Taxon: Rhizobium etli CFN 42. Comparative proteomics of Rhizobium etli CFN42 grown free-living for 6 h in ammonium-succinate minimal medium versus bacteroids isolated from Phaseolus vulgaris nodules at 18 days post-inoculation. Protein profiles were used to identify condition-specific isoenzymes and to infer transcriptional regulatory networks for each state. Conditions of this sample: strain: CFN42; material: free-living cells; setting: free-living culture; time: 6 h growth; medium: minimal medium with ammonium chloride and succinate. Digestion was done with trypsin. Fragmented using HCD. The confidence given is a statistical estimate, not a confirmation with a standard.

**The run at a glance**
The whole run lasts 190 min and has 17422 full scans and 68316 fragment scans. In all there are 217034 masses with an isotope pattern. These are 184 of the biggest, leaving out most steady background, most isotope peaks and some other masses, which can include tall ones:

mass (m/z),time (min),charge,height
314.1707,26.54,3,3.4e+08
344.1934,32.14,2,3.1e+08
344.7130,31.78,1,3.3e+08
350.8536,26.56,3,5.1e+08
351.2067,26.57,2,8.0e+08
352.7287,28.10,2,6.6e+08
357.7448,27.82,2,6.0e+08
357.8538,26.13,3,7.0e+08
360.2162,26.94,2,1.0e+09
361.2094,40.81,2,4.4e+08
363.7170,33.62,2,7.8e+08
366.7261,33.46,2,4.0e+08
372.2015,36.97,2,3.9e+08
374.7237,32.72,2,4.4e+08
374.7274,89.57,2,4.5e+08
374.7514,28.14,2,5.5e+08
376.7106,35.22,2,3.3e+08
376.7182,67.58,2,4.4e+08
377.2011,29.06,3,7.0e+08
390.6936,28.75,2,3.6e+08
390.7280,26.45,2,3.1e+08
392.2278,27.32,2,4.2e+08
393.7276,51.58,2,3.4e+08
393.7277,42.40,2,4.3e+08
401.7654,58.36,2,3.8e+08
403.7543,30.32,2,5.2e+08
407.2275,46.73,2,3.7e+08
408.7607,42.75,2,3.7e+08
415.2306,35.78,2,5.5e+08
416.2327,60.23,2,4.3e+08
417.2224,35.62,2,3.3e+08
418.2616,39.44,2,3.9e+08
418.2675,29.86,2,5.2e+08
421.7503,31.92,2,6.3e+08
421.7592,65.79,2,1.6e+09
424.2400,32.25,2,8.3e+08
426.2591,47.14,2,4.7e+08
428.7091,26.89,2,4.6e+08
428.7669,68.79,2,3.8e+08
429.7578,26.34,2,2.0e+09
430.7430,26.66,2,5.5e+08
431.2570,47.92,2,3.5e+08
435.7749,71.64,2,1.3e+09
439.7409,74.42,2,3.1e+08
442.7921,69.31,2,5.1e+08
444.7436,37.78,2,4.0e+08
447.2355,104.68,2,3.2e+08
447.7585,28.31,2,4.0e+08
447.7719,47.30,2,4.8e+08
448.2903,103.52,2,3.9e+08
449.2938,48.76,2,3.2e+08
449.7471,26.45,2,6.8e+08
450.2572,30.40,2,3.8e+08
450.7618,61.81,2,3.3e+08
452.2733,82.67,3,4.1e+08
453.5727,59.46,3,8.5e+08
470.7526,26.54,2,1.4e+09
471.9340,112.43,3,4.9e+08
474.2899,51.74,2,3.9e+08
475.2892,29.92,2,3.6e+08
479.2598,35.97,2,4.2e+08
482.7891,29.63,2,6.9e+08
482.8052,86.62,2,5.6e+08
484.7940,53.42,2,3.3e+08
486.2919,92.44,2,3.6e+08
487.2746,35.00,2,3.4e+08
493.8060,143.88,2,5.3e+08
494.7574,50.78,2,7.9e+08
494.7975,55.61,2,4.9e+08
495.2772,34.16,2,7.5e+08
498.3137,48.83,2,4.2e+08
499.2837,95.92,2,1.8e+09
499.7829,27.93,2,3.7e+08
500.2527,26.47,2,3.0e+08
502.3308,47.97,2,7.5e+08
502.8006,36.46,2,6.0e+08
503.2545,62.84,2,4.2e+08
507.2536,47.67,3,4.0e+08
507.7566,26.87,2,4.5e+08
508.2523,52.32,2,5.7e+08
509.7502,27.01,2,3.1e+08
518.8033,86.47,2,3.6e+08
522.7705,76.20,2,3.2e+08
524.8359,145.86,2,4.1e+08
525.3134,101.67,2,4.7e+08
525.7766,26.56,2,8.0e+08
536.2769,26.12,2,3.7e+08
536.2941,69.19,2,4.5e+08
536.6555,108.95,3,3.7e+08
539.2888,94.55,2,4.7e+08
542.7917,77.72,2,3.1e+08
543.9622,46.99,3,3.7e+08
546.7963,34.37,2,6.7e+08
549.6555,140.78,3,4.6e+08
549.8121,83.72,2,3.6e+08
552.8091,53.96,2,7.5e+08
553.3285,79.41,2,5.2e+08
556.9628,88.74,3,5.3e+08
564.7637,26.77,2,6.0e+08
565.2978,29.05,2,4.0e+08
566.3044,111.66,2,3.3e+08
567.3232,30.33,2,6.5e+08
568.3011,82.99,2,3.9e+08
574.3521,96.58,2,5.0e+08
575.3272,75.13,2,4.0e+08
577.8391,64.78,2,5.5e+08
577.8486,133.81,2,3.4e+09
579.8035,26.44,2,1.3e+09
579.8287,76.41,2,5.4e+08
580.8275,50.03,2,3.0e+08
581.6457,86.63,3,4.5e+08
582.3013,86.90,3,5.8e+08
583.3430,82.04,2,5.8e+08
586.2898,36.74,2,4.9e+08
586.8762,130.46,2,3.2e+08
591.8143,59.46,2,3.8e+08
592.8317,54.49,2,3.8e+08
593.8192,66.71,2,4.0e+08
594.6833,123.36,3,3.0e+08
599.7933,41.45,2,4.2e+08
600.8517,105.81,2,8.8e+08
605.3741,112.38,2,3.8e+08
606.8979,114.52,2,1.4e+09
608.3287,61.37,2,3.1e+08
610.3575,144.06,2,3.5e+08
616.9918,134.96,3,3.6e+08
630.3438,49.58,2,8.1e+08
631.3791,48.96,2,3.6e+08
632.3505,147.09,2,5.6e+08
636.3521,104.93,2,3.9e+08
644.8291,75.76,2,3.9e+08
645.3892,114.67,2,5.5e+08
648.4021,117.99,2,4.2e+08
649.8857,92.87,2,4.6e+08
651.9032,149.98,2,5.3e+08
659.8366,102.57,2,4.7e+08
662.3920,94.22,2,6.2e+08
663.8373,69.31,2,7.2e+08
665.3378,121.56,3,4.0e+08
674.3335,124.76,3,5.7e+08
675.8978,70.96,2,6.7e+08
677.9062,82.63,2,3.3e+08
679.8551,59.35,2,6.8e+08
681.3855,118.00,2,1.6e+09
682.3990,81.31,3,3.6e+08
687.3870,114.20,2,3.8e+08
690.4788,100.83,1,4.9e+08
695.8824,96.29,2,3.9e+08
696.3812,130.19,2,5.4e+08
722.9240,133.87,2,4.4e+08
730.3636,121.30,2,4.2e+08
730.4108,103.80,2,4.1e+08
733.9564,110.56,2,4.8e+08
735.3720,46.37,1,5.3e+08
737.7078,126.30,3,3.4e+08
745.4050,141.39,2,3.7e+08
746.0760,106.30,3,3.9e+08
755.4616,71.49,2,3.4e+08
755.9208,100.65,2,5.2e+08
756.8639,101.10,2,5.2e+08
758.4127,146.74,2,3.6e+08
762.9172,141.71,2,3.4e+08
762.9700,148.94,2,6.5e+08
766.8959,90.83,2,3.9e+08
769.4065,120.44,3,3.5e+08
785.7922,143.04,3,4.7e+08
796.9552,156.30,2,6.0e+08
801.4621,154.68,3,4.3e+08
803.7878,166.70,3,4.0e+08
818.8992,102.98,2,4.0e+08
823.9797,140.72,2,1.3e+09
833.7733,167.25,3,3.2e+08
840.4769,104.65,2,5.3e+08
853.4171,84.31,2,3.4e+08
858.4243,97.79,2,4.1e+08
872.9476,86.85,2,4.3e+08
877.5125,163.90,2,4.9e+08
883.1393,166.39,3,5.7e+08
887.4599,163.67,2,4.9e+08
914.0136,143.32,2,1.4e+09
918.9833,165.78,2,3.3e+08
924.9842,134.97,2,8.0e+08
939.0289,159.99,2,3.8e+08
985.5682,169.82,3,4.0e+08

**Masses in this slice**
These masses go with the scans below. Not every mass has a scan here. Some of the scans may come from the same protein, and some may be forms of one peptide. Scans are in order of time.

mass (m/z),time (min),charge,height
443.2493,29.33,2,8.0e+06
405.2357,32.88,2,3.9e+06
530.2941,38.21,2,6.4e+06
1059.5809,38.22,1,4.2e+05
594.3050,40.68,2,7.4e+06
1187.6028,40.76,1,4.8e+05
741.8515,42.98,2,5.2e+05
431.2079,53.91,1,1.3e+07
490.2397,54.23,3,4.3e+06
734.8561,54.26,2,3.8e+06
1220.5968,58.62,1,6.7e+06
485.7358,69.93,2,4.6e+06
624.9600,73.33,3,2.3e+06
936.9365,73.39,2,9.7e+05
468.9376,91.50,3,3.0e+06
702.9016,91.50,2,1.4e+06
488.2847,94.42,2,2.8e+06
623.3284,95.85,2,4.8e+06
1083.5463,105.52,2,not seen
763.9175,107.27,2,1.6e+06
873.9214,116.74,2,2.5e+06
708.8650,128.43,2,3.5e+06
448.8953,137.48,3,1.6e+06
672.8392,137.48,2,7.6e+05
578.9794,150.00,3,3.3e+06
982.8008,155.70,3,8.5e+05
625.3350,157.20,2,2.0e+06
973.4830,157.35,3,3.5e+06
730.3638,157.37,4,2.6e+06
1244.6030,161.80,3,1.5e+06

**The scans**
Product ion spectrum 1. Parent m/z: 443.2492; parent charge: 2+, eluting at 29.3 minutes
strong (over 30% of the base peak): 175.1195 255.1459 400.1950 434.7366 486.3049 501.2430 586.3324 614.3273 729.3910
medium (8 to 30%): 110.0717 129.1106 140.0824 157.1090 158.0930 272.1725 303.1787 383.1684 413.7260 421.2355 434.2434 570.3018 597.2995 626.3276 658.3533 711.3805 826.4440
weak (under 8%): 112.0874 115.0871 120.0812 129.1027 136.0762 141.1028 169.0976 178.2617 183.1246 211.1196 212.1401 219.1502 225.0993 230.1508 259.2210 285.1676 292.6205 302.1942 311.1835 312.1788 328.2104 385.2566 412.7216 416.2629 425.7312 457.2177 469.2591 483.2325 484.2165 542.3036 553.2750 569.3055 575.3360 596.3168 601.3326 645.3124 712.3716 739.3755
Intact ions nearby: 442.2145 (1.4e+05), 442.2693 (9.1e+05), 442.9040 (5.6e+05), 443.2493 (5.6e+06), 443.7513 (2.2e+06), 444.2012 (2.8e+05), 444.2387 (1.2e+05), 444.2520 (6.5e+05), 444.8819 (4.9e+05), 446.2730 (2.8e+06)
Peak annotations: 112.0874 is immonium R-NH3, 157.1090 is y1-H2O, 158.0930 is y1-NH3, 175.1195 is y1, 211.1196 is b2-NH3, 255.1459 is y2-NH3, 272.1725 is y2, 285.1676 is b3, 383.1684 is b4-NH3, 385.2566 is y3, 400.1950 is b4, 434.2434 is precursor-H2O++, 434.7366 is precursor-NH3++, 483.2325 is b5-H2O, 484.2165 is b5-NH3, 486.3049 is y4, 501.2430 is b5, 586.3324 is a6, 596.3168 is b6-H2O, 597.2995 is b6-NH3, 601.3326 is y5, 614.3273 is b6, 658.3533 is y6, 711.3805 is b7, 712.3716 is y7-NH3, 729.3910 is y7
Best hit: RAGDTIPR
Confidence: secure
From: Probable two-component response regulator protein (RHE_CH03010, Q2K5V9)

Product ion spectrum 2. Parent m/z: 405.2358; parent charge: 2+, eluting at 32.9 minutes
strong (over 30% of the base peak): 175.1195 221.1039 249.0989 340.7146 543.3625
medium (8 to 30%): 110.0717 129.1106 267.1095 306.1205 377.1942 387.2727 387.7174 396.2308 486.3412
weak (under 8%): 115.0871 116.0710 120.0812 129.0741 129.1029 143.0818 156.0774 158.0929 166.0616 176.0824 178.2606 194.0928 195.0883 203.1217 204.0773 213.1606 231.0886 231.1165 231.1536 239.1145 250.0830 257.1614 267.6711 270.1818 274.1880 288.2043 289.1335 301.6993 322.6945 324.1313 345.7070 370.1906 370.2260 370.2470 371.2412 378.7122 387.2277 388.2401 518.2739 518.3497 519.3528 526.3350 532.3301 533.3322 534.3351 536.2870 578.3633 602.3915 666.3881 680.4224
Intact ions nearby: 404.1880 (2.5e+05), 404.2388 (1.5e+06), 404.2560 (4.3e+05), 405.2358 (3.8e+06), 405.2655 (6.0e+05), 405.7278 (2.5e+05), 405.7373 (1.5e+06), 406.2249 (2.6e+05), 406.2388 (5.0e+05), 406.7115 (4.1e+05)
Peak annotations: 110.0717 is immonium H, 158.0929 is y1-NH3, 175.1195 is y1, 195.0883 is int HG, 213.1606 is int VL, 239.1145 is a2, 249.0989 is b2-H2O, 257.1614 is y2-NH3, 267.1095 is b2, 270.1818 is int GVL, 274.1880 is y2, 306.1205 is b3-H2O, 324.1313 is b3, 340.7146 is y6++, 370.2470 is y3-NH3, 387.2727 is y3, 396.2308 is precursor-H2O++, 486.3412 is y4, 518.2739 is b5-H2O, 526.3350 is y5-NH3, 536.2870 is b5, 543.3625 is y5, 680.4224 is y6
Best hit: EHGVLVR
Confidence: secure
From: Histidinol-phosphate aminotransferase (hisCch3, Q2K332)

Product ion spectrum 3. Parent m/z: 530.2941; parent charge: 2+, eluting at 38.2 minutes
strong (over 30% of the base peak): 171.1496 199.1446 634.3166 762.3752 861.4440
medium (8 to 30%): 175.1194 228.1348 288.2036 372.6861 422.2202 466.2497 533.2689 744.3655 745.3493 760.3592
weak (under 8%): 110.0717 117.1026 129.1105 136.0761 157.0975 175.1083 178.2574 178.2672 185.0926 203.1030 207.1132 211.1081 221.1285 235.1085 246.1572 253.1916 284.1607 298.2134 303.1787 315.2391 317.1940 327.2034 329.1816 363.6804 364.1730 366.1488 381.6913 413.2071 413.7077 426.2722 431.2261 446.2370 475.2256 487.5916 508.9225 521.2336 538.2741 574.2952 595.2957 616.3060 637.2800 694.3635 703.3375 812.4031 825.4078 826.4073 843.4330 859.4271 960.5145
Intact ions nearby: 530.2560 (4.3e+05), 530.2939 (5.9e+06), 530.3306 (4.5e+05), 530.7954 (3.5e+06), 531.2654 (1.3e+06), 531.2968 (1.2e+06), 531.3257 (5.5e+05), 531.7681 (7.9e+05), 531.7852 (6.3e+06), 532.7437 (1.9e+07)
Peak annotations: 171.1496 is a2, 175.1194 is y1, 199.1446 is b2, 228.1348 is int VQ, 246.1572 is y2, 298.2134 is b3, 317.1940 is y3, 327.2034 is int VVQ, 329.1816 is int VQT, 372.6861 is y7-H2O++, 381.6913 is y7++, 422.2202 is y8-H2O++, 426.2722 is b4, 431.2261 is y8++, 446.2370 is y4, 533.2689 is y5, 616.3060 is y6-H2O, 634.3166 is y6, 744.3655 is y7-H2O, 745.3493 is y7-NH3, 762.3752 is y7, 843.4330 is y8-H2O, 861.4440 is y8, 960.5145 is y9
Best hit: VVVQTSEAAR
Confidence: secure
From: DNA polymerase III, chi subunit protein (RHE_CH01457, Q2KA76)

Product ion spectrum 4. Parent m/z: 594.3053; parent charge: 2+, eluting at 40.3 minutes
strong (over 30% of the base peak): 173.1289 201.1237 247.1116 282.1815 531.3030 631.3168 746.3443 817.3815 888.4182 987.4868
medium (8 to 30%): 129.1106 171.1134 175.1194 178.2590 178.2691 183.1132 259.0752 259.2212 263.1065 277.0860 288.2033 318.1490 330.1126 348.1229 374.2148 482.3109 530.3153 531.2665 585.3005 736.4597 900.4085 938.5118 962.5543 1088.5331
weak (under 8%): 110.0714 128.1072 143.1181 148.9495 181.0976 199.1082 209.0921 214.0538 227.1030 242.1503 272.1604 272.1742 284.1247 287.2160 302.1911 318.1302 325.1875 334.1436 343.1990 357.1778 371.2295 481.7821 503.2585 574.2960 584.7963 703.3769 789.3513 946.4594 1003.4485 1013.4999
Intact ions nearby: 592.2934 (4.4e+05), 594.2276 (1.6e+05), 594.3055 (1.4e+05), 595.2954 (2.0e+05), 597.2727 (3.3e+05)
Peak annotations: 143.1181 is int VA-CO, 171.1134 is int VA, 173.1289 is a2, 175.1194 is y1, 183.1132 is b2-H2O, 201.1237 is b2, 242.1503 is int VAA, 272.1604 is int TVA, 282.1815 is b3-H2O, 343.1990 is int TVAA, 357.1778 is int VAAD, 371.2295 is b4, 374.2148 is y3, 503.2585 is y4, 574.2960 is y5, 585.3005 is precursor-H2O++, 631.3168 is y6, 746.3443 is y7, 817.3815 is y8, 888.4182 is y9, 987.4868 is y10, 1013.4999 is b11, 1088.5331 is y11
Best hit: VTVAADGAEAQR
Confidence: secure
From: Probable two-component response regulator protein (RHE_CH03010, Q2K5V9)

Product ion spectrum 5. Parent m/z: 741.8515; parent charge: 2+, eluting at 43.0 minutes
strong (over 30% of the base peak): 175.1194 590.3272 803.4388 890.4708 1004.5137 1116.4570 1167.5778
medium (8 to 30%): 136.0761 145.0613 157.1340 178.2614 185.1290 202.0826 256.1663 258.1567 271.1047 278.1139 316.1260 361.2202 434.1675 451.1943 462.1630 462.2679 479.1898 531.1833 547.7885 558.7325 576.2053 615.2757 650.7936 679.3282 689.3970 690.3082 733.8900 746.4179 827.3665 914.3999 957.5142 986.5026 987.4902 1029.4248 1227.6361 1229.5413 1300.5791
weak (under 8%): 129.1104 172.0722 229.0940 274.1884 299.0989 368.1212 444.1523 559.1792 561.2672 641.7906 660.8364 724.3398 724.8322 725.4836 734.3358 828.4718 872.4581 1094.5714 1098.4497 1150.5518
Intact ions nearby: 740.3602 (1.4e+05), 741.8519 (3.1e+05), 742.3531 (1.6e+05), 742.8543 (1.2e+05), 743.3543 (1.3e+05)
Peak annotations: 136.0761 is immonium Y, 145.0613 is b2, 172.0722 is int GN, 175.1194 is y1, 202.0826 is b3, 229.0940 is int GGN, 274.1884 is y2, 278.1139 is int NY, 299.0989 is b4-NH3, 316.1260 is b4, 361.2202 is y3, 451.1943 is a5, 462.1630 is b5-NH3, 462.2679 is y4, 479.1898 is b5, 576.2053 is b6-NH3, 590.3272 is y5, 689.3970 is y6, 746.4179 is y7, 803.4388 is y8, 872.4581 is y9-H2O, 890.4708 is y9, 986.5026 is y10-H2O, 987.4902 is y10-NH3, 1004.5137 is y10, 1150.5518 is y11-NH3, 1167.5778 is y11
Best hit: SGGNYNSGGVQTSVR
Confidence: secure
From: Flagellar hook protein FlgE (flgEch, Q2KCE1)

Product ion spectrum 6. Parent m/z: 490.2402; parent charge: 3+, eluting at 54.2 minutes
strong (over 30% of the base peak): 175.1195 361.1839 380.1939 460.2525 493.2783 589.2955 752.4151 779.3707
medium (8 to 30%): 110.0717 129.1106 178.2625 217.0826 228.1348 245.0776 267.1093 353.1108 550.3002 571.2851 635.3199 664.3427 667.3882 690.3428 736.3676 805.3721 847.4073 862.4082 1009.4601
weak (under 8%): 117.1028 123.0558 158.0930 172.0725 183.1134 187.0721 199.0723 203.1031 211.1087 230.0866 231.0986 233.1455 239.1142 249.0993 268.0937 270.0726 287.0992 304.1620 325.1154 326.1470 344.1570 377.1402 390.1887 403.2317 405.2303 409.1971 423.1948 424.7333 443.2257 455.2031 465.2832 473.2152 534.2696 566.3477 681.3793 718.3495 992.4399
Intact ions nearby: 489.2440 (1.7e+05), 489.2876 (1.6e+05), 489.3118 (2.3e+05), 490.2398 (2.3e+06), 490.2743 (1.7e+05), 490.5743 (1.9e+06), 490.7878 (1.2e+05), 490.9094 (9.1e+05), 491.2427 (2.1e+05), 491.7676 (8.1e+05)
Peak annotations: 110.0717 is immonium H, 158.0930 is y1-NH3, 172.0725 is int GN, 175.1195 is y1, 187.0721 is int GE, 199.0723 is int DT-H2O, 203.1031 is int TE-CO, 217.0826 is int DT, 231.0986 is int TE, 239.1142 is a2, 249.0993 is b2-H2O, 267.1093 is b2, 287.0992 is int GND, 304.1620 is y2, 344.1570 is y3-NH3, 361.1839 is y3, 380.1939 is b3, 390.1887 is b7++, 443.2257 is y4-NH3, 460.2525 is y4, 465.2832 is a4, 493.2783 is b4, 550.3002 is b5, 571.2851 is y5-H2O, 589.2955 is y5, 664.3427 is b6, 690.3428 is y6, 779.3707 is b7, 805.3721 is y7, 862.4082 is b8-H2O, 992.4399 is b9-NH3, 1009.4601 is b9
Best hit: HELIGNDTEVGER
Confidence: secure
From: Probable two-component response regulator protein (RHE_CH03010, Q2K5V9)

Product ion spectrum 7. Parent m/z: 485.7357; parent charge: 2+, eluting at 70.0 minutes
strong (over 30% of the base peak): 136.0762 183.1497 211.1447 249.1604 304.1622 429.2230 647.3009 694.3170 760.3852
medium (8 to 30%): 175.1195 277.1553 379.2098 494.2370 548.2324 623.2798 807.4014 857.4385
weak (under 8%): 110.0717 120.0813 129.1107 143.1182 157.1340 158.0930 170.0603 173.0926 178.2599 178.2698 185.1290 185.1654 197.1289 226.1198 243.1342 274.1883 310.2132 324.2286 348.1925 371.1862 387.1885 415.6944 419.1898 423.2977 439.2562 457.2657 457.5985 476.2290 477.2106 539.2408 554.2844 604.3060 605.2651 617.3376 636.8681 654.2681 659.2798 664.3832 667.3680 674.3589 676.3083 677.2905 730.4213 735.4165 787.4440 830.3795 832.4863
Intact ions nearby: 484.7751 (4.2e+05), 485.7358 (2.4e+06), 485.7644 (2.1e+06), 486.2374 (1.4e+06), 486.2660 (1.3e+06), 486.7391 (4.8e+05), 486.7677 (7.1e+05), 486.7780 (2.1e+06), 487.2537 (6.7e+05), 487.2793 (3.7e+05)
Peak annotations: 120.0813 is immonium F, 136.0762 is immonium Y, 157.1340 is int LA-CO, 158.0930 is y1-NH3, 175.1195 is y1, 185.1290 is int LA, 249.1604 is a2, 277.1553 is b2, 348.1925 is b3, 379.2098 is y3, 476.2290 is y4-H2O, 477.2106 is y4-NH3, 494.2370 is y4, 605.2651 is y5-H2O, 623.2798 is y5, 676.3083 is y6-H2O, 677.2905 is y6-NH3, 694.3170 is y6, 807.4014 is y7
Best hit: YLAEN(deam)GFR
Confidence: secure
From: Probable two-component response regulator protein (RHE_CH03010, Q2K5V9)

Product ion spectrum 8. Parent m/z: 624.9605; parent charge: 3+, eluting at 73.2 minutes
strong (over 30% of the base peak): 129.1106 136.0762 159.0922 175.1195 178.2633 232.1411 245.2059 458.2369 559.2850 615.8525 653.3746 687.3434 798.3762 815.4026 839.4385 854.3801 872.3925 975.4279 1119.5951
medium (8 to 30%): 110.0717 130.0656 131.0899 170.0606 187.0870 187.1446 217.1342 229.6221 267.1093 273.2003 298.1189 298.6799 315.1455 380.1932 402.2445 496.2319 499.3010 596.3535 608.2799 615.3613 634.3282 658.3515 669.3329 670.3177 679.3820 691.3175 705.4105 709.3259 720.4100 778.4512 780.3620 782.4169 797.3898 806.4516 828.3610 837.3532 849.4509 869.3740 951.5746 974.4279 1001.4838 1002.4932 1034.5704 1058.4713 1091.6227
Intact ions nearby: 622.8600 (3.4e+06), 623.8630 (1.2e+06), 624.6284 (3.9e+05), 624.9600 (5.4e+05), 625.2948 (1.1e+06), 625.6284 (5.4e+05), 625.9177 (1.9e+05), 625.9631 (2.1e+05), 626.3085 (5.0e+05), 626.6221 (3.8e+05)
Peak annotations: 110.0717 is immonium H, 136.0762 is immonium Y, 159.0922 is immonium W, 175.1195 is y1, 229.6221 is y4++, 232.1411 is y2, 315.1455 is int WQ, 458.2369 is y4, 559.2850 is y5, 608.2799 is b6, 669.3329 is y6-H2O, 670.3177 is y6-NH3, 687.3434 is y6, 691.3175 is b7-H2O, 709.3259 is b7, 797.3898 is y7-H2O, 798.3762 is y7-NH3, 815.4026 is y7, 854.3801 is b8-H2O, 872.3925 is b8, 1001.4838 is y8, 1002.4932 is y8 13C, 1058.4713 is b9
Best hit: GEGHNLTYWQQTPEGR
Confidence: secure
From: DNA polymerase III, chi subunit protein (RHE_CH01457, Q2KA76)

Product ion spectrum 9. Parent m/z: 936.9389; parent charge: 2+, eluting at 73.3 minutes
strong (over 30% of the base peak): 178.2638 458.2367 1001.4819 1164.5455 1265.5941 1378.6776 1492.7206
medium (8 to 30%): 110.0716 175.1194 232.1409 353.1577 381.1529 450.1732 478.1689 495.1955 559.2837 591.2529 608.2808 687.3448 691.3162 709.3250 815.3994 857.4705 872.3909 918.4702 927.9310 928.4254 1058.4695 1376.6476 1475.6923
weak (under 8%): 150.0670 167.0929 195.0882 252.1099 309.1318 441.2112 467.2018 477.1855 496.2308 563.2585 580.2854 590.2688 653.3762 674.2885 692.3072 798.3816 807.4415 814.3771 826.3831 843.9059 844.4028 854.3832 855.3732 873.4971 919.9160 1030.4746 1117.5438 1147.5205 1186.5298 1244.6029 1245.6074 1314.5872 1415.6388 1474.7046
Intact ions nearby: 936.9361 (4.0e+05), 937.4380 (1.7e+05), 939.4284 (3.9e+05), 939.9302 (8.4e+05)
The same neutral mass as scan 8, in a different charge state and at about the same time. Shared peaks include scan 8's b9, y1, y2, y4, y5, y6, y7 and y8.
Peak annotations: 110.0716 is immonium H, 167.0929 is int GH-CO, 175.1194 is y1, 195.0882 is int GH, 232.1409 is y2, 252.1099 is int HN, 309.1318 is int GHN, 353.1577 is a4, 381.1529 is b4, 441.2112 is y4-NH3, 458.2367 is y4, 467.2018 is a5, 477.1855 is b5-H2O, 478.1689 is b5-NH3, 495.1955 is b5, 559.2837 is y5, 580.2854 is a6, 590.2688 is b6-H2O, 591.2529 is b6-NH3, 608.2808 is b6, 687.3448 is y6, 691.3162 is b7-H2O, 692.3072 is b7-NH3, 709.3250 is b7, 798.3816 is y7-NH3, 815.3994 is y7, 843.9059 is y14++, 844.4028 is y14++ 13C, 854.3832 is b8-H2O, 872.3909 is b8, 927.9310 is precursor-H2O++, 928.4254 is precursor-NH3++, 1001.4819 is y8, 1030.4746 is a9, 1058.4695 is b9, 1147.5205 is y9-NH3, 1164.5455 is y9, 1186.5298 is b10, 1265.5941 is y10, 1314.5872 is b11, 1378.6776 is y11, 1415.6388 is b12, 1474.7046 is y12-H2O, 1475.6923 is y12-NH3, 1492.7206 is y12
Best hit: GEGHNLTYWQQTPEGR
Confidence: secure
From: DNA polymerase III, chi subunit protein (RHE_CH01457, Q2KA76)

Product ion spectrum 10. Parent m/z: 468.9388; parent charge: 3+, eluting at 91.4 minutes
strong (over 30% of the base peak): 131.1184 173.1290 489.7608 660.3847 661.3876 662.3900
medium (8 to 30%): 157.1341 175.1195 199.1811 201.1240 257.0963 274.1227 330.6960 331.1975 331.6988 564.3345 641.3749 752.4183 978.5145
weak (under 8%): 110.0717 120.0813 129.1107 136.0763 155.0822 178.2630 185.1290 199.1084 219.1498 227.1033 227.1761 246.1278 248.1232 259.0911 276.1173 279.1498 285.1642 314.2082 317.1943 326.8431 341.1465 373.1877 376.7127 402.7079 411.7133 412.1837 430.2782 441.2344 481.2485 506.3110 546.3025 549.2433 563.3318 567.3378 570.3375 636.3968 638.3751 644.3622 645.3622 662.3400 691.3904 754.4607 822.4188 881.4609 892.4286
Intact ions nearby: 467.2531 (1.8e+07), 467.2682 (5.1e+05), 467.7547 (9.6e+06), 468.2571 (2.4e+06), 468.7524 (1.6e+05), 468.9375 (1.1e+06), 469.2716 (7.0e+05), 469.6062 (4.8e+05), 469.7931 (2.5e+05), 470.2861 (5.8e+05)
Peak annotations: 110.0717 is immonium H, 173.1290 is a2, 175.1195 is y1, 201.1240 is b2, 314.2082 is b3, 317.1943 is y3, 341.1465 is int PEN, 376.7127 is y7++, 412.1837 is int PENA, 430.2782 is y4, 441.2344 is y8++, 481.2485 is y9-NH3++, 489.7608 is y9++, 546.3025 is y10++, 549.2433 is int PENAH, 567.3378 is y5, 638.3751 is y6, 752.4183 is y7, 881.4609 is y8, 978.5145 is y9
Best hit: SILLPENAHLAAR
Confidence: secure
From: Methyltransferase protein (RHE_CH00877, Q2KBU8)

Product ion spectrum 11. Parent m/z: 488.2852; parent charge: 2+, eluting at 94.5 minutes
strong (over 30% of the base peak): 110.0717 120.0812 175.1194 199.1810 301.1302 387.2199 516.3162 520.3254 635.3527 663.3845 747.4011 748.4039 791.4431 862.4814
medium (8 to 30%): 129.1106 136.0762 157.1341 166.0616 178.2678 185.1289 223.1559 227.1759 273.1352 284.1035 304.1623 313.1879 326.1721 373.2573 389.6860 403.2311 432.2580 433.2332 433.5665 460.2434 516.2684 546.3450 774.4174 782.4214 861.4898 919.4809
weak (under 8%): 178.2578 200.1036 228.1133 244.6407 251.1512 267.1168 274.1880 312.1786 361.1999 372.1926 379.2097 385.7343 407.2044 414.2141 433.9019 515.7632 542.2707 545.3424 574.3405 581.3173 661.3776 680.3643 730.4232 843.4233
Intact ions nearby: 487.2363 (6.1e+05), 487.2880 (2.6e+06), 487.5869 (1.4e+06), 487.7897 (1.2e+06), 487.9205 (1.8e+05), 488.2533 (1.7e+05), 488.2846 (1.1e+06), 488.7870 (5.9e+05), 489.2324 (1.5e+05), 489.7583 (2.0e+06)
Peak annotations: 120.0812 is immonium F, 157.1341 is a2, 175.1194 is y1, 185.1289 is b2, 304.1623 is y2, 313.1879 is b3, 387.2199 is y6-H2O++, 403.2311 is y3, 516.3162 is y4, 663.3845 is y5, 774.4174 is y6-NH3, 791.4431 is y6, 862.4814 is y7
Best hit: LAQFLVER
Confidence: secure
From: Oxidoreductase protein (RHE_CH00707, Q2KCB3)
Likely also present: YHIQHFDFVVR (3+, m/z 487.59): 274.1880 is y2, 301.1302 is b2, 373.2573 is y3, 414.2141 is b3, 520.3254 is y4, 542.2707 is b4, 635.3527 is y5, 782.4214 is y6, 919.4809 is y7

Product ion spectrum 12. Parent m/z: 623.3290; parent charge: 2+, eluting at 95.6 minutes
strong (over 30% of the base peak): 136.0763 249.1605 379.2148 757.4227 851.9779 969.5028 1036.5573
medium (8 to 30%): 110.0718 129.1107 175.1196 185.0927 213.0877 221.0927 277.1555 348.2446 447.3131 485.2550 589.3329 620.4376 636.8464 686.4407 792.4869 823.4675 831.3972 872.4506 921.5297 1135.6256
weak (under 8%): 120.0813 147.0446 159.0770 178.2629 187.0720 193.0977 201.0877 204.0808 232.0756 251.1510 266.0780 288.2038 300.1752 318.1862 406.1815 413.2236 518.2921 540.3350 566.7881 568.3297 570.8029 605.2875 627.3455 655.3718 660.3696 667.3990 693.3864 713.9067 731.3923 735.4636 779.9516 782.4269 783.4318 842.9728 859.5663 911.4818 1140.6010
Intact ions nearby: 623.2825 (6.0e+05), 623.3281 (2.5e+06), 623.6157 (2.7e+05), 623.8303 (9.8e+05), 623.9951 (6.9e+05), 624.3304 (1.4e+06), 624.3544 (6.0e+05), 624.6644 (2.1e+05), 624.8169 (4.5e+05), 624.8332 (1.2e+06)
Peak annotations: 136.0763 is immonium Y, 175.1196 is y1, 185.0927 is int PD-CO, 213.0877 is int PD, 249.1605 is a2, 277.1555 is b2, 288.2038 is y2, 379.2148 is y7++, 485.2550 is y9++, 518.2921 is y4, 566.7881 is y10++, 589.3329 is y5, 660.3696 is y6, 757.4227 is y7, 872.4506 is y8, 969.5028 is y9
Best hit: LYPDPAATELR
Confidence: secure
From: Histidinol-phosphate aminotransferase (hisCch3, Q2K332)

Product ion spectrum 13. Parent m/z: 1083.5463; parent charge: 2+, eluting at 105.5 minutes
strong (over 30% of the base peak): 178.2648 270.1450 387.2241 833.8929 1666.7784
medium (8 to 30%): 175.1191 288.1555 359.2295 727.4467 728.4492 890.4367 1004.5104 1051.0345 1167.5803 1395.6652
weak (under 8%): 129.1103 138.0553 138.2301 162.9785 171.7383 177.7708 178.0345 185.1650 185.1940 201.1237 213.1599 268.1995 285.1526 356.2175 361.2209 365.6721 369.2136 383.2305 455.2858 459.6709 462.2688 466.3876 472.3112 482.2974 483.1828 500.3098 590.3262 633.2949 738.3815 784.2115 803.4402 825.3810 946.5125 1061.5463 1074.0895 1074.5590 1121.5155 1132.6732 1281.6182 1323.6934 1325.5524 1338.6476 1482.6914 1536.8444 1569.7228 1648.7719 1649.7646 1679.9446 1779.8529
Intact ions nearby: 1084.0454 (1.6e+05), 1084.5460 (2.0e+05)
Compared with scan 5, this peptide measures about 683.39 Da heavier. The peaks in common include that scan's y1, y3, y4, y5, y8, y10 and y11.
Peak annotations: 175.1191 is y1, 185.1650 is int LV-CO, 201.1237 is int SL, 213.1599 is int LV, 270.1450 is b3-H2O, 288.1555 is b3, 359.2295 is a4, 361.2209 is y3, 369.2136 is b4-H2O, 387.2241 is b4, 462.2688 is y4, 472.3112 is a5, 482.2974 is b5-H2O, 500.3098 is b5, 590.3262 is y5, 803.4402 is y8, 825.3810 is y17-NH3++, 833.8929 is y17++, 890.4367 is y18++, 1004.5104 is y10, 1167.5803 is y11, 1281.6182 is y12, 1338.6476 is y13, 1395.6652 is y14, 1482.6914 is y15, 1569.7228 is y16, 1648.7719 is y17-H2O, 1649.7646 is y17-NH3, 1666.7784 is y17, 1779.8529 is y18
Best hit: SSLVLPSSGGNYNSGGVQTSVR
Confidence: secure
From: Flagellar hook protein FlgE (flgEch, Q2KCE1)

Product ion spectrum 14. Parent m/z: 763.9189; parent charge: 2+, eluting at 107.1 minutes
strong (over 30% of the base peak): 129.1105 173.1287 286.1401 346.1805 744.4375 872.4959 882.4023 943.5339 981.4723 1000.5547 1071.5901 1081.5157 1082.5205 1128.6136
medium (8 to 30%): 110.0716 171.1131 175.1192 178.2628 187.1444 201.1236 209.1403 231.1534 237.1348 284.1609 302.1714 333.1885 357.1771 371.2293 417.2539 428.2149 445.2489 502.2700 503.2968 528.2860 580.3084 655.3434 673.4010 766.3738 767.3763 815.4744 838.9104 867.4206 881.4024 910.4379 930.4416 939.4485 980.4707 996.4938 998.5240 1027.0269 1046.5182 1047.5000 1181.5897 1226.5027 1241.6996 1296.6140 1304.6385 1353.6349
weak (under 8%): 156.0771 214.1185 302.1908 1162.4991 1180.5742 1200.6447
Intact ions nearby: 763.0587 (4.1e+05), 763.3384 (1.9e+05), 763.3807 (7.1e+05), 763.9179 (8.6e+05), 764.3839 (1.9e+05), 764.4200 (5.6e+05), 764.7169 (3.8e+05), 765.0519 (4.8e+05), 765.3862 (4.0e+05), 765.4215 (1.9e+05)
Peak annotations: 171.1131 is b2, 175.1192 is y1, 286.1401 is b3, 333.1885 is y3, 357.1771 is int ADLG, 503.2968 is y5, 655.3434 is b8, 673.4010 is y7, 744.4375 is y8, 815.4744 is y9, 872.4959 is y10, 943.5339 is y11, 1000.5547 is y12, 1071.5901 is y13, 1128.6136 is y14, 1241.6996 is y15
Best hit: VADLGAGAGAAGLAVASR
Confidence: secure
From: Methyltransferase protein (RHE_CH00877, Q2KBU8)

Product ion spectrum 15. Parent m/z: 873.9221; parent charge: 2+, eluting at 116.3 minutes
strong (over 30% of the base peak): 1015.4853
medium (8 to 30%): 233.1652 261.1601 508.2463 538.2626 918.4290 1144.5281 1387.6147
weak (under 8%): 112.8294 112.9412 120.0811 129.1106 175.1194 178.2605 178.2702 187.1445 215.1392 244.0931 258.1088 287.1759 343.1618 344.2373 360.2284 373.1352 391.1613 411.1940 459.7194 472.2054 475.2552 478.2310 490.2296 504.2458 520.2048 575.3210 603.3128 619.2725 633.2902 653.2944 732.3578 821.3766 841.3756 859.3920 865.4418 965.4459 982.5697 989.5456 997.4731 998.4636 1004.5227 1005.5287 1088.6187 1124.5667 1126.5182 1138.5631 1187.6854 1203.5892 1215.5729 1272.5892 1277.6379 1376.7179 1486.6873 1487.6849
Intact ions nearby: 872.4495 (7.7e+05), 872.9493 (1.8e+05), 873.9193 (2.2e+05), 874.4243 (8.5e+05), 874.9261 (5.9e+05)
Peak annotations: 120.0811 is immonium F, 175.1194 is y1, 233.1652 is a2, 244.0931 is int DGA, 258.1088 is int GAE, 261.1601 is b2, 343.1618 is int VDGA, 360.2284 is b3, 373.1352 is int DGAE, 459.7194 is y8++, 475.2552 is b4, 478.2310 is int PPPAD, 508.2463 is y9++, 538.2626 is y4, 575.3210 is a6, 603.3128 is b6, 653.2944 is y5, 732.3578 is b7, 821.3766 is y7, 918.4290 is y8, 997.4731 is y9-H2O, 998.4636 is y9-NH3, 1015.4853 is y9, 1126.5182 is y10-H2O, 1144.5281 is y10, 1215.5729 is y11, 1272.5892 is y12, 1387.6147 is y13, 1486.6873 is y14, 1487.6849 is y14 13C
Best hit: FIVDGAEPPPADAYER
Confidence: secure
From: DNA polymerase III, chi subunit protein (RHE_CH01457, Q2KA76)

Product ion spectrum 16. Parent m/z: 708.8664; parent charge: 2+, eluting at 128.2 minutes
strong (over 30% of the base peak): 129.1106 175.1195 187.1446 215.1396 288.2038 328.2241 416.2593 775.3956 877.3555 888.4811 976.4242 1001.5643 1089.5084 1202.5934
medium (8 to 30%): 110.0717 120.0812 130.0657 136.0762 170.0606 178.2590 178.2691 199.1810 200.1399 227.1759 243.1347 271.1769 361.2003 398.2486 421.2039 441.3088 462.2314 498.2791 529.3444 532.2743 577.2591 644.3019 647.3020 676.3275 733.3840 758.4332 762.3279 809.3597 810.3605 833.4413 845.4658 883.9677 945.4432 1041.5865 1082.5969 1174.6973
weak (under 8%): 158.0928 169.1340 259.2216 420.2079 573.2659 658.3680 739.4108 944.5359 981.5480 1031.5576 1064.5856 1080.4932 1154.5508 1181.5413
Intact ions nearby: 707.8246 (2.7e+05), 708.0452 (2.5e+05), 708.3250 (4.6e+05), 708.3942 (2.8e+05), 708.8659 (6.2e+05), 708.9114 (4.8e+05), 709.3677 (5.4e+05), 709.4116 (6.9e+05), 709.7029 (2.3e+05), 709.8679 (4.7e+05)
Peak annotations: 158.0928 is y1-NH3, 175.1195 is y1, 187.1446 is a2, 199.1810 is int IL-CO, 215.1396 is b2, 227.1759 is int IL, 271.1769 is y2-NH3, 288.2038 is y2, 328.2241 is b3, 441.3088 is b4, 532.2743 is y4, 647.3020 is y5, 762.3279 is y6, 877.3555 is y7, 976.4242 is y8, 1089.5084 is y9, 1202.5934 is y10
Best hit: TILLVDDDEDLR
Confidence: secure
From: Two-component response regulator protein (RHE_CH03968, Q2K373)

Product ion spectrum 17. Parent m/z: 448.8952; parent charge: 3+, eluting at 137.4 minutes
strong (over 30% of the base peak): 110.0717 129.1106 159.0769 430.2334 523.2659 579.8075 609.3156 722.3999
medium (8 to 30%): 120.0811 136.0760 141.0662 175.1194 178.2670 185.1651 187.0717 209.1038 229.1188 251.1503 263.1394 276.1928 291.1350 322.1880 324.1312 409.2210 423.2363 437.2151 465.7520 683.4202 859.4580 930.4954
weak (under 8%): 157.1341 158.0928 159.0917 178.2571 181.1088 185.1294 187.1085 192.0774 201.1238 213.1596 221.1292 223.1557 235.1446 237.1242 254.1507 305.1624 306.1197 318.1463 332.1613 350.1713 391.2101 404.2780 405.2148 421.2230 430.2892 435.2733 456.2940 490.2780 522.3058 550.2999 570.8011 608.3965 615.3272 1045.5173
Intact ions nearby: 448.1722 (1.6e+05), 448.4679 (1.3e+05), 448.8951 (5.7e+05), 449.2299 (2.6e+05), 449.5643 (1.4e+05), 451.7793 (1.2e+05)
Peak annotations: 110.0717 is immonium H, 120.0811 is immonium F, 157.1341 is int AL-CO, 158.0928 is y1-NH3, 159.0769 is a2, 159.0917 is immonium W, 175.1194 is y1, 181.1088 is int AH-CO, 185.1294 is int AL, 187.0717 is b2, 201.1238 is int LD-CO, 209.1038 is int AH, 223.1557 is int HL-CO, 229.1188 is int LD, 251.1503 is int HL, 305.1624 is y4++, 322.1880 is y2, 324.1312 is int DAH, 421.2230 is y6-H2O++, 423.2363 is y3, 430.2334 is y6++, 437.2151 is int LDAH, 465.7520 is y7++, 523.2659 is y8++, 570.8011 is y9-H2O++, 579.8075 is y9++, 609.3156 is y4, 615.3272 is y10++, 722.3999 is y5, 859.4580 is y6, 930.4954 is y7, 1045.5173 is y8
Best hit: DALDAHLWTFR
Confidence: secure
From: DNA polymerase III, chi subunit protein (RHE_CH01457, Q2KA76)

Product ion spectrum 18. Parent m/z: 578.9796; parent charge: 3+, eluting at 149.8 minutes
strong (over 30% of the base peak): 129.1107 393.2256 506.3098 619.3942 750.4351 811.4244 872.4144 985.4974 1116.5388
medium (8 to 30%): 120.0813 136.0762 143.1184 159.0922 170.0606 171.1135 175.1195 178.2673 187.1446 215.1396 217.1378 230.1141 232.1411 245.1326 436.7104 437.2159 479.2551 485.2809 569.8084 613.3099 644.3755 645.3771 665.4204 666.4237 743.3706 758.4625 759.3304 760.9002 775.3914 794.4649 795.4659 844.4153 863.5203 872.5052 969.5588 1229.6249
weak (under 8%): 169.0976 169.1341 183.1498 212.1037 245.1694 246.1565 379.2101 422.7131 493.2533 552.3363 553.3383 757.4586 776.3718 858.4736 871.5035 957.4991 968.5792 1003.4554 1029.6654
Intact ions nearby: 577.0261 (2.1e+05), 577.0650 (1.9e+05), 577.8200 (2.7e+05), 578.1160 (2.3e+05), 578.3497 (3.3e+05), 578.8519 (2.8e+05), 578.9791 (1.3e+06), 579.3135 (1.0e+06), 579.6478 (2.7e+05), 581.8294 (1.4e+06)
Peak annotations: 120.0813 is immonium F, 175.1195 is y1, 187.1446 is a2, 215.1396 is b2, 217.1378 is int IM-CO, 245.1326 is int IM, 246.1565 is y2, 393.2256 is y3, 436.7104 is b7++, 493.2533 is b8++, 506.3098 is y4, 619.3942 is y5, 743.3706 is b6, 750.4351 is y6, 760.9002 is y12++, 811.4244 is y13++, 844.4153 is a7, 863.5203 is y7, 872.4144 is b7, 957.4991 is a8, 985.4974 is b8, 1116.5388 is b9, 1229.6249 is b10
Best hit: LTDREQEIMLLFAR
Confidence: secure
From: Probable two-component response regulator protein (RHE_CH03010, Q2K5V9)

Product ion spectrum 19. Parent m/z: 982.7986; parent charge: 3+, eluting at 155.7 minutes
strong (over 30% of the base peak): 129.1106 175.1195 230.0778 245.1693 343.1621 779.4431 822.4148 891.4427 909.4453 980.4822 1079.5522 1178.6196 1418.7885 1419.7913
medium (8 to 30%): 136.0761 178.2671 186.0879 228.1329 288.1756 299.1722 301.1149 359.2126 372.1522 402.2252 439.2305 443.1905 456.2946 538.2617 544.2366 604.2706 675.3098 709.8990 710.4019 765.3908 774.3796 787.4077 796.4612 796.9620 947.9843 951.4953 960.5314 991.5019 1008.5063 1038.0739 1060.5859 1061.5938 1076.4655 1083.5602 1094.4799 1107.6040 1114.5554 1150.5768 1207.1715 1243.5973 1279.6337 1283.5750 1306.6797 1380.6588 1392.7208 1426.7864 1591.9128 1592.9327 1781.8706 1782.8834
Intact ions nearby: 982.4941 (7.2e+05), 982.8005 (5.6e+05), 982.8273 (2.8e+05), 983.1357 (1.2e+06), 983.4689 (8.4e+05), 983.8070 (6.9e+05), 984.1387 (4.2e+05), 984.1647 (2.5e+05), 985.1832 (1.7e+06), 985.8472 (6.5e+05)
Peak annotations: 136.0761 is immonium Y, 175.1195 is y1, 186.0879 is b2, 228.1329 is int NL, 299.1722 is int AGAV, 301.1149 is b3, 372.1522 is b4, 443.1905 is b5, 538.2617 is y4, 544.2366 is b6, 765.3908 is y6, 822.4148 is y7, 891.4427 is y8-H2O, 909.4453 is y8, 980.4822 is y9, 991.5019 is y20-H2O++, 1076.4655 is b12-H2O, 1079.5522 is y10, 1094.4799 is b12, 1178.6196 is y11, 1243.5973 is y26-H2O++, 1306.6797 is y13
Best hit: NADAATGGTTSFPYTGGAGAVVASGNLTFDR
Confidence: secure
From: Flagellar hook protein FlgE (flgEch, Q2KCE1)

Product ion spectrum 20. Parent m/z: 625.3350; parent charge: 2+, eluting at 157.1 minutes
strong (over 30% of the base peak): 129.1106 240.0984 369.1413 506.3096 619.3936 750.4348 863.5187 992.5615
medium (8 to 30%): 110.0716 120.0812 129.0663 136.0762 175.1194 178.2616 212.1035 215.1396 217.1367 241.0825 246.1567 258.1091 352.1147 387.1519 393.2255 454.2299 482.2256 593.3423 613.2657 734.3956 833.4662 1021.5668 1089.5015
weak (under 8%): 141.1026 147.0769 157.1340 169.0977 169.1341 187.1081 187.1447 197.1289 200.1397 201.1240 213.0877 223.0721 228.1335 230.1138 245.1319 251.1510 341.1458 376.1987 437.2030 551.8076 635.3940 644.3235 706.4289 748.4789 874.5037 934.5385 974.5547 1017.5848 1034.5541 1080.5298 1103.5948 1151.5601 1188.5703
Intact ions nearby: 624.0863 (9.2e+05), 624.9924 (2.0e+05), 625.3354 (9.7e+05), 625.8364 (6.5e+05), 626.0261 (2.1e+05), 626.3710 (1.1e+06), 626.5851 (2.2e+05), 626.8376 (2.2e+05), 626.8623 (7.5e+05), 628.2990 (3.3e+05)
Relative to scan 18, this peptide measures about 485.26 Da lighter. Recurring here: scan 18's y1, y2, y3, y4, y5, y6 and y7. Shifted by that mass: scan 18's b6 to 258.1091 (b2 here), b7 to 387.1519 (b3 here).
Peak annotations: 120.0812 is immonium F, 175.1194 is y1, 217.1367 is int IM-CO, 230.1138 is a2, 240.0984 is b2-H2O, 241.0825 is b2-NH3, 245.1319 is int IM, 246.1567 is y2, 258.1091 is b2, 369.1413 is b3-H2O, 376.1987 is y3-NH3, 387.1519 is b3, 393.2255 is y3, 482.2256 is b4-H2O, 506.3096 is y4, 551.8076 is y9-H2O++, 613.2657 is b5-H2O, 619.3936 is y5, 750.4348 is y6, 863.5187 is y7, 974.5547 is y8-H2O, 992.5615 is y8, 1103.5948 is y9-NH3
Best hit: EQEIMLLFAR
Confidence: secure
From: Probable two-component response regulator protein (RHE_CH03010, Q2K5V9)

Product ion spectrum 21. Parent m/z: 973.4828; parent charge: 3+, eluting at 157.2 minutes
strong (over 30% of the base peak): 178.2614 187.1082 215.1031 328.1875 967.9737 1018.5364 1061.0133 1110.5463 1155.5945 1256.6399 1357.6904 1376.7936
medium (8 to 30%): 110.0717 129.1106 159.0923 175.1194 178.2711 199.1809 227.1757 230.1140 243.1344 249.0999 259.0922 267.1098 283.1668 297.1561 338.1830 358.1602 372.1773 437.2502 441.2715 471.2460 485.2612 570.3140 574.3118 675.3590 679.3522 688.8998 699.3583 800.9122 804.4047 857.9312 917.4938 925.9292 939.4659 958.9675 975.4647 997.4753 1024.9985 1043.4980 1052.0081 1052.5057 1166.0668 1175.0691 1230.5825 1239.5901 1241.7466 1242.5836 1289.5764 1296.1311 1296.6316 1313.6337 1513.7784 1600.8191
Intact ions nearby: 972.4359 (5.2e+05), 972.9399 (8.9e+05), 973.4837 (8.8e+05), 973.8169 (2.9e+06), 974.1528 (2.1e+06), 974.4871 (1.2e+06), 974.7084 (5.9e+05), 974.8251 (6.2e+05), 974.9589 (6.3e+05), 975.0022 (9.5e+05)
Peak annotations: 110.0717 is immonium H, 159.0923 is immonium W, 175.1194 is y1, 187.1082 is a2, 199.1809 is int LL-CO, 215.1031 is b2, 227.1757 is int LL, 243.1344 is int LE, 259.0922 is int EE, 328.1875 is b3, 338.1830 is y2, 358.1602 is int EEV, 372.1773 is int LEE, 437.2502 is y3, 441.2715 is b4, 471.2460 is int LEEV, 485.2612 is int LLEE, 570.3140 is b5, 574.3118 is y4, 675.3590 is y5, 679.3522 is y11++, 699.3583 is b6, 800.9122 is y14++, 804.4047 is y6, 857.9312 is y15++, 917.4938 is y7, 939.4659 is y16++, 958.9675 is y17-H2O++, 967.9737 is y17++, 1018.5364 is y8, 1052.0081 is y18-H2O++, 1052.5057 is y18-NH3++, 1061.0133 is y18++, 1110.5463 is y19++, 1155.5945 is y9, 1166.0668 is y20-H2O++, 1175.0691 is y20++, 1230.5825 is y21-H2O++, 1239.5901 is y21++, 1256.6399 is y10, 1296.1311 is y22++, 1296.6316 is y22++ 13C, 1357.6904 is y11, 1513.7784 is y13, 1600.8191 is y14
Best hit: DVLLEEVWGYNSGVTTHTLETHVYR
Confidence: secure
From: Two-component response regulator protein (RHE_CH03968, Q2K373)

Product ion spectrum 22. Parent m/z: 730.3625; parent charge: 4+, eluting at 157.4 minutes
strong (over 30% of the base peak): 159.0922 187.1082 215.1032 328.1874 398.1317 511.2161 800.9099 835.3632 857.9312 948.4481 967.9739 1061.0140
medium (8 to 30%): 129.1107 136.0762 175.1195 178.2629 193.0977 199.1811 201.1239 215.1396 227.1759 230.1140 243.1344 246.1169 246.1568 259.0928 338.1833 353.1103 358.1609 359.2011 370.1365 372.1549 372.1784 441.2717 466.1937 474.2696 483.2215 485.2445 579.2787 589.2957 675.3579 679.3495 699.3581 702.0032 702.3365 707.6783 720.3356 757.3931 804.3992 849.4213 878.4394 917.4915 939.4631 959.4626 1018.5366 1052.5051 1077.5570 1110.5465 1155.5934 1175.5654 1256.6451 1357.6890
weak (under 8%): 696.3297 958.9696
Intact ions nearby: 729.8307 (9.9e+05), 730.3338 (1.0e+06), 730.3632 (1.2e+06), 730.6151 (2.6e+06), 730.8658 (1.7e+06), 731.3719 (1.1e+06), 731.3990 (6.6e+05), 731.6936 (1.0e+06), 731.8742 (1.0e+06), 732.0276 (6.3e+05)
Same neutral mass as scan 21, in a different charge state and at about the same time. The peaks in common include that scan's y11, y11++, y14++, y15++, y16++, y17++, y18++ and y19++.
Peak annotations: 136.0762 is immonium Y, 159.0922 is immonium W, 175.1195 is y1, 187.1082 is a2, 199.1811 is int LL-CO, 201.1239 is int VT, 215.1032 is b2, 215.1396 is int TL, 227.1759 is int LL, 243.1344 is int LE, 259.0928 is int EE, 328.1874 is b3, 338.1833 is y2, 358.1609 is int EEV, 372.1784 is int LEE, 441.2717 is b4, 675.3579 is y5, 679.3495 is y11++, 699.3581 is b6, 707.6783 is y18+++, 757.3931 is y13++, 800.9099 is y14++, 804.3992 is y6, 849.4213 is y15-NH3++, 857.9312 is y15++, 917.4915 is y7, 939.4631 is y16++, 958.9696 is y17-H2O++, 959.4626 is y17-NH3++, 967.9739 is y17++, 1018.5366 is y8, 1052.5051 is y18-NH3++, 1061.0140 is y18++, 1110.5465 is y19++, 1155.5934 is y9, 1256.6451 is y10, 1357.6890 is y11
Best hit: DVLLEEVWGYNSGVTTHTLETHVYR
Confidence: secure
From: Two-component response regulator protein (RHE_CH03968, Q2K373)

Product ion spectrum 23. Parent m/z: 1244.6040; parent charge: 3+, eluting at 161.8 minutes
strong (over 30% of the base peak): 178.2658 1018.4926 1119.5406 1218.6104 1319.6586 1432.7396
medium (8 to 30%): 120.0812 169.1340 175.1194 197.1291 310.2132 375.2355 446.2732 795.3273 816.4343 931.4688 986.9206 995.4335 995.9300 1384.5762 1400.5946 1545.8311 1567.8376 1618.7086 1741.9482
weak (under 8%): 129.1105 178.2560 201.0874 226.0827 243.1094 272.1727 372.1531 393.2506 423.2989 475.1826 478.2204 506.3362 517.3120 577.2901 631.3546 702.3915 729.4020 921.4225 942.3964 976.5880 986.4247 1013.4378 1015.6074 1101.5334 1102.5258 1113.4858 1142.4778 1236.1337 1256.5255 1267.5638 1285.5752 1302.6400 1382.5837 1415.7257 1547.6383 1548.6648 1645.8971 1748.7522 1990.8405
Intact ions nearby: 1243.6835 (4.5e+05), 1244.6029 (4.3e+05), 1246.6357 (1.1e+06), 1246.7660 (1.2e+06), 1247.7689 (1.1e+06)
Peak annotations: 120.0812 is immonium F, 169.1340 is int PV-CO, 175.1194 is y1, 197.1291 is int PV, 201.0874 is int AE, 243.1094 is int NQ, 310.2132 is int PVL, 372.1531 is int ENQ, 375.2355 is y3, 423.2989 is int PVLL, 446.2732 is y4, 475.1826 is b4-H2O, 517.3120 is y5, 631.3546 is y6, 702.3915 is y7, 816.4343 is y8, 931.4688 is y9, 986.4247 is b18-H2O++, 986.9206 is b18-NH3++, 995.4335 is b18++, 995.9300 is b18++ 13C, 1018.4926 is y10, 1101.5334 is y11-H2O, 1113.4858 is b10, 1119.5406 is y11, 1218.6104 is y12, 1267.5638 is b12-H2O, 1285.5752 is b12, 1302.6400 is y13-NH3, 1319.6586 is y13, 1382.5837 is b13-H2O, 1400.5946 is b13, 1415.7257 is y14-NH3, 1432.7396 is y14, 1545.8311 is y15, 1618.7086 is b15, 1741.9482 is y17
Best hit: EESFLPHGTDTADFAENQPVLLTVTSDNANAATVR as its M+1 isotope
Confidence: probable
From: DNA polymerase III, chi subunit protein (RHE_CH01457, Q2KA76)

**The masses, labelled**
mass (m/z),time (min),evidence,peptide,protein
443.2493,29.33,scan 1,RAGDTIPR,Probable two-component response regulator protein (Q2K5V9)
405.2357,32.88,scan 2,EHGVLVR,hisCch3
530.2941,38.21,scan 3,VVVQTSEAAR,"DNA polymerase III, chi subunit protein (Q2KA76)"
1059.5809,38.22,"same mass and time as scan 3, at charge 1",VVVQTSEAAR,"DNA polymerase III, chi subunit protein (Q2KA76)"
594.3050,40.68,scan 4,VTVAADGAEAQR,Probable two-component response regulator protein (Q2K5V9)
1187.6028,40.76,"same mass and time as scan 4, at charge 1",VTVAADGAEAQR,Probable two-component response regulator protein (Q2K5V9)
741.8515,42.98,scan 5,SGGNYNSGGVQTSVR,flgEch
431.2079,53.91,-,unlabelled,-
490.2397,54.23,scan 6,HELIGNDTEVGER,Probable two-component response regulator protein (Q2K5V9)
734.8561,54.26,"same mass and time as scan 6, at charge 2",HELIGNDTEVGER,Probable two-component response regulator protein (Q2K5V9)
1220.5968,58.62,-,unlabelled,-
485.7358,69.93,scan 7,YLAEN(deam)GFR,Probable two-component response regulator protein (Q2K5V9)
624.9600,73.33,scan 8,GEGHNLTYWQQTPEGR,"DNA polymerase III, chi subunit protein (Q2KA76)"
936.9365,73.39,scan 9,GEGHNLTYWQQTPEGR,"DNA polymerase III, chi subunit protein (Q2KA76)"
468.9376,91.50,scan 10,SILLPENAHLAAR,Methyltransferase protein (Q2KBU8)
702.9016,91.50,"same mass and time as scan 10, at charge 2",SILLPENAHLAAR,Methyltransferase protein (Q2KBU8)
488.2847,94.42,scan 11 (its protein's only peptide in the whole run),LAQFLVER,Oxidoreductase protein (Q2KCB3) (rests on one peptide)
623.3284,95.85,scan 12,LYPDPAATELR,hisCch3
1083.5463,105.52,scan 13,SSLVLPSSGGNYNSGGVQTSVR,flgEch
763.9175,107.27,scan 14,VADLGAGAGAAGLAVASR,Methyltransferase protein (Q2KBU8)
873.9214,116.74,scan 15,FIVDGAEPPPADAYER,"DNA polymerase III, chi subunit protein (Q2KA76)"
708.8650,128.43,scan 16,TILLVDDDEDLR,Two-component response regulator protein (Q2K373)
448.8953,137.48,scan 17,DALDAHLWTFR,"DNA polymerase III, chi subunit protein (Q2KA76)"
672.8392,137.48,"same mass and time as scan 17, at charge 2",DALDAHLWTFR,"DNA polymerase III, chi subunit protein (Q2KA76)"
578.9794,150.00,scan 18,LTDREQEIMLLFAR,Probable two-component response regulator protein (Q2K5V9)
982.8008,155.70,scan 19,NADAATGGTTSFPYTGGAGAVVASGNLTFDR,flgEch
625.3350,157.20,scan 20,EQEIMLLFAR,Probable two-component response regulator protein (Q2K5V9)
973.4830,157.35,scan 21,DVLLEEVWGYNSGVTTHTLETHVYR,Two-component response regulator protein (Q2K373)
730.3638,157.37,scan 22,DVLLEEVWGYNSGVTTHTLETHVYR,Two-component response regulator protein (Q2K373)
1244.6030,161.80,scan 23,EESFLPHGTDTADFAENQPVLLTVTSDNANAATVR as its M+1 isotope,"DNA polymerase III, chi subunit protein (Q2KA76)"

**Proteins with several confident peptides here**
- Scans 1, 4, 6, 7, 18 and 20: 6 peptides of Probable two-component response regulator protein (RHE_CH03010, Q2K5V9). These scans cover residues 30-49 and 163-197 of its 233 residues.
- Scans 2 and 12: 2 peptides of Histidinol-phosphate aminotransferase (hisCch3, Q2K332). These scans cover residues 56-66 and 313-319 of its 353 residues.
- Scans 3, 8, 9, 15, 17 and 23: 5 peptides of DNA polymerase III, chi subunit protein (RHE_CH01457, Q2KA76). These scans cover residues 32-41, 43-104 and 129-144 of its 149 residues.
- Scans 5, 13 and 19: 3 peptides of Flagellar hook protein FlgE (flgEch, Q2KCE1). These scans cover residues 44-65 and 240-270 of its 434 residues.
- Scans 10 and 14: 2 peptides of Methyltransferase protein (RHE_CH00877, Q2KBU8). These scans cover residues 18-35 and 57-69 of its 235 residues.
- Scans 16, 21 and 22: 2 peptides of Two-component response regulator protein (RHE_CH03968, Q2K373). These scans cover residues 5-16 and 177-201 of its 227 residues.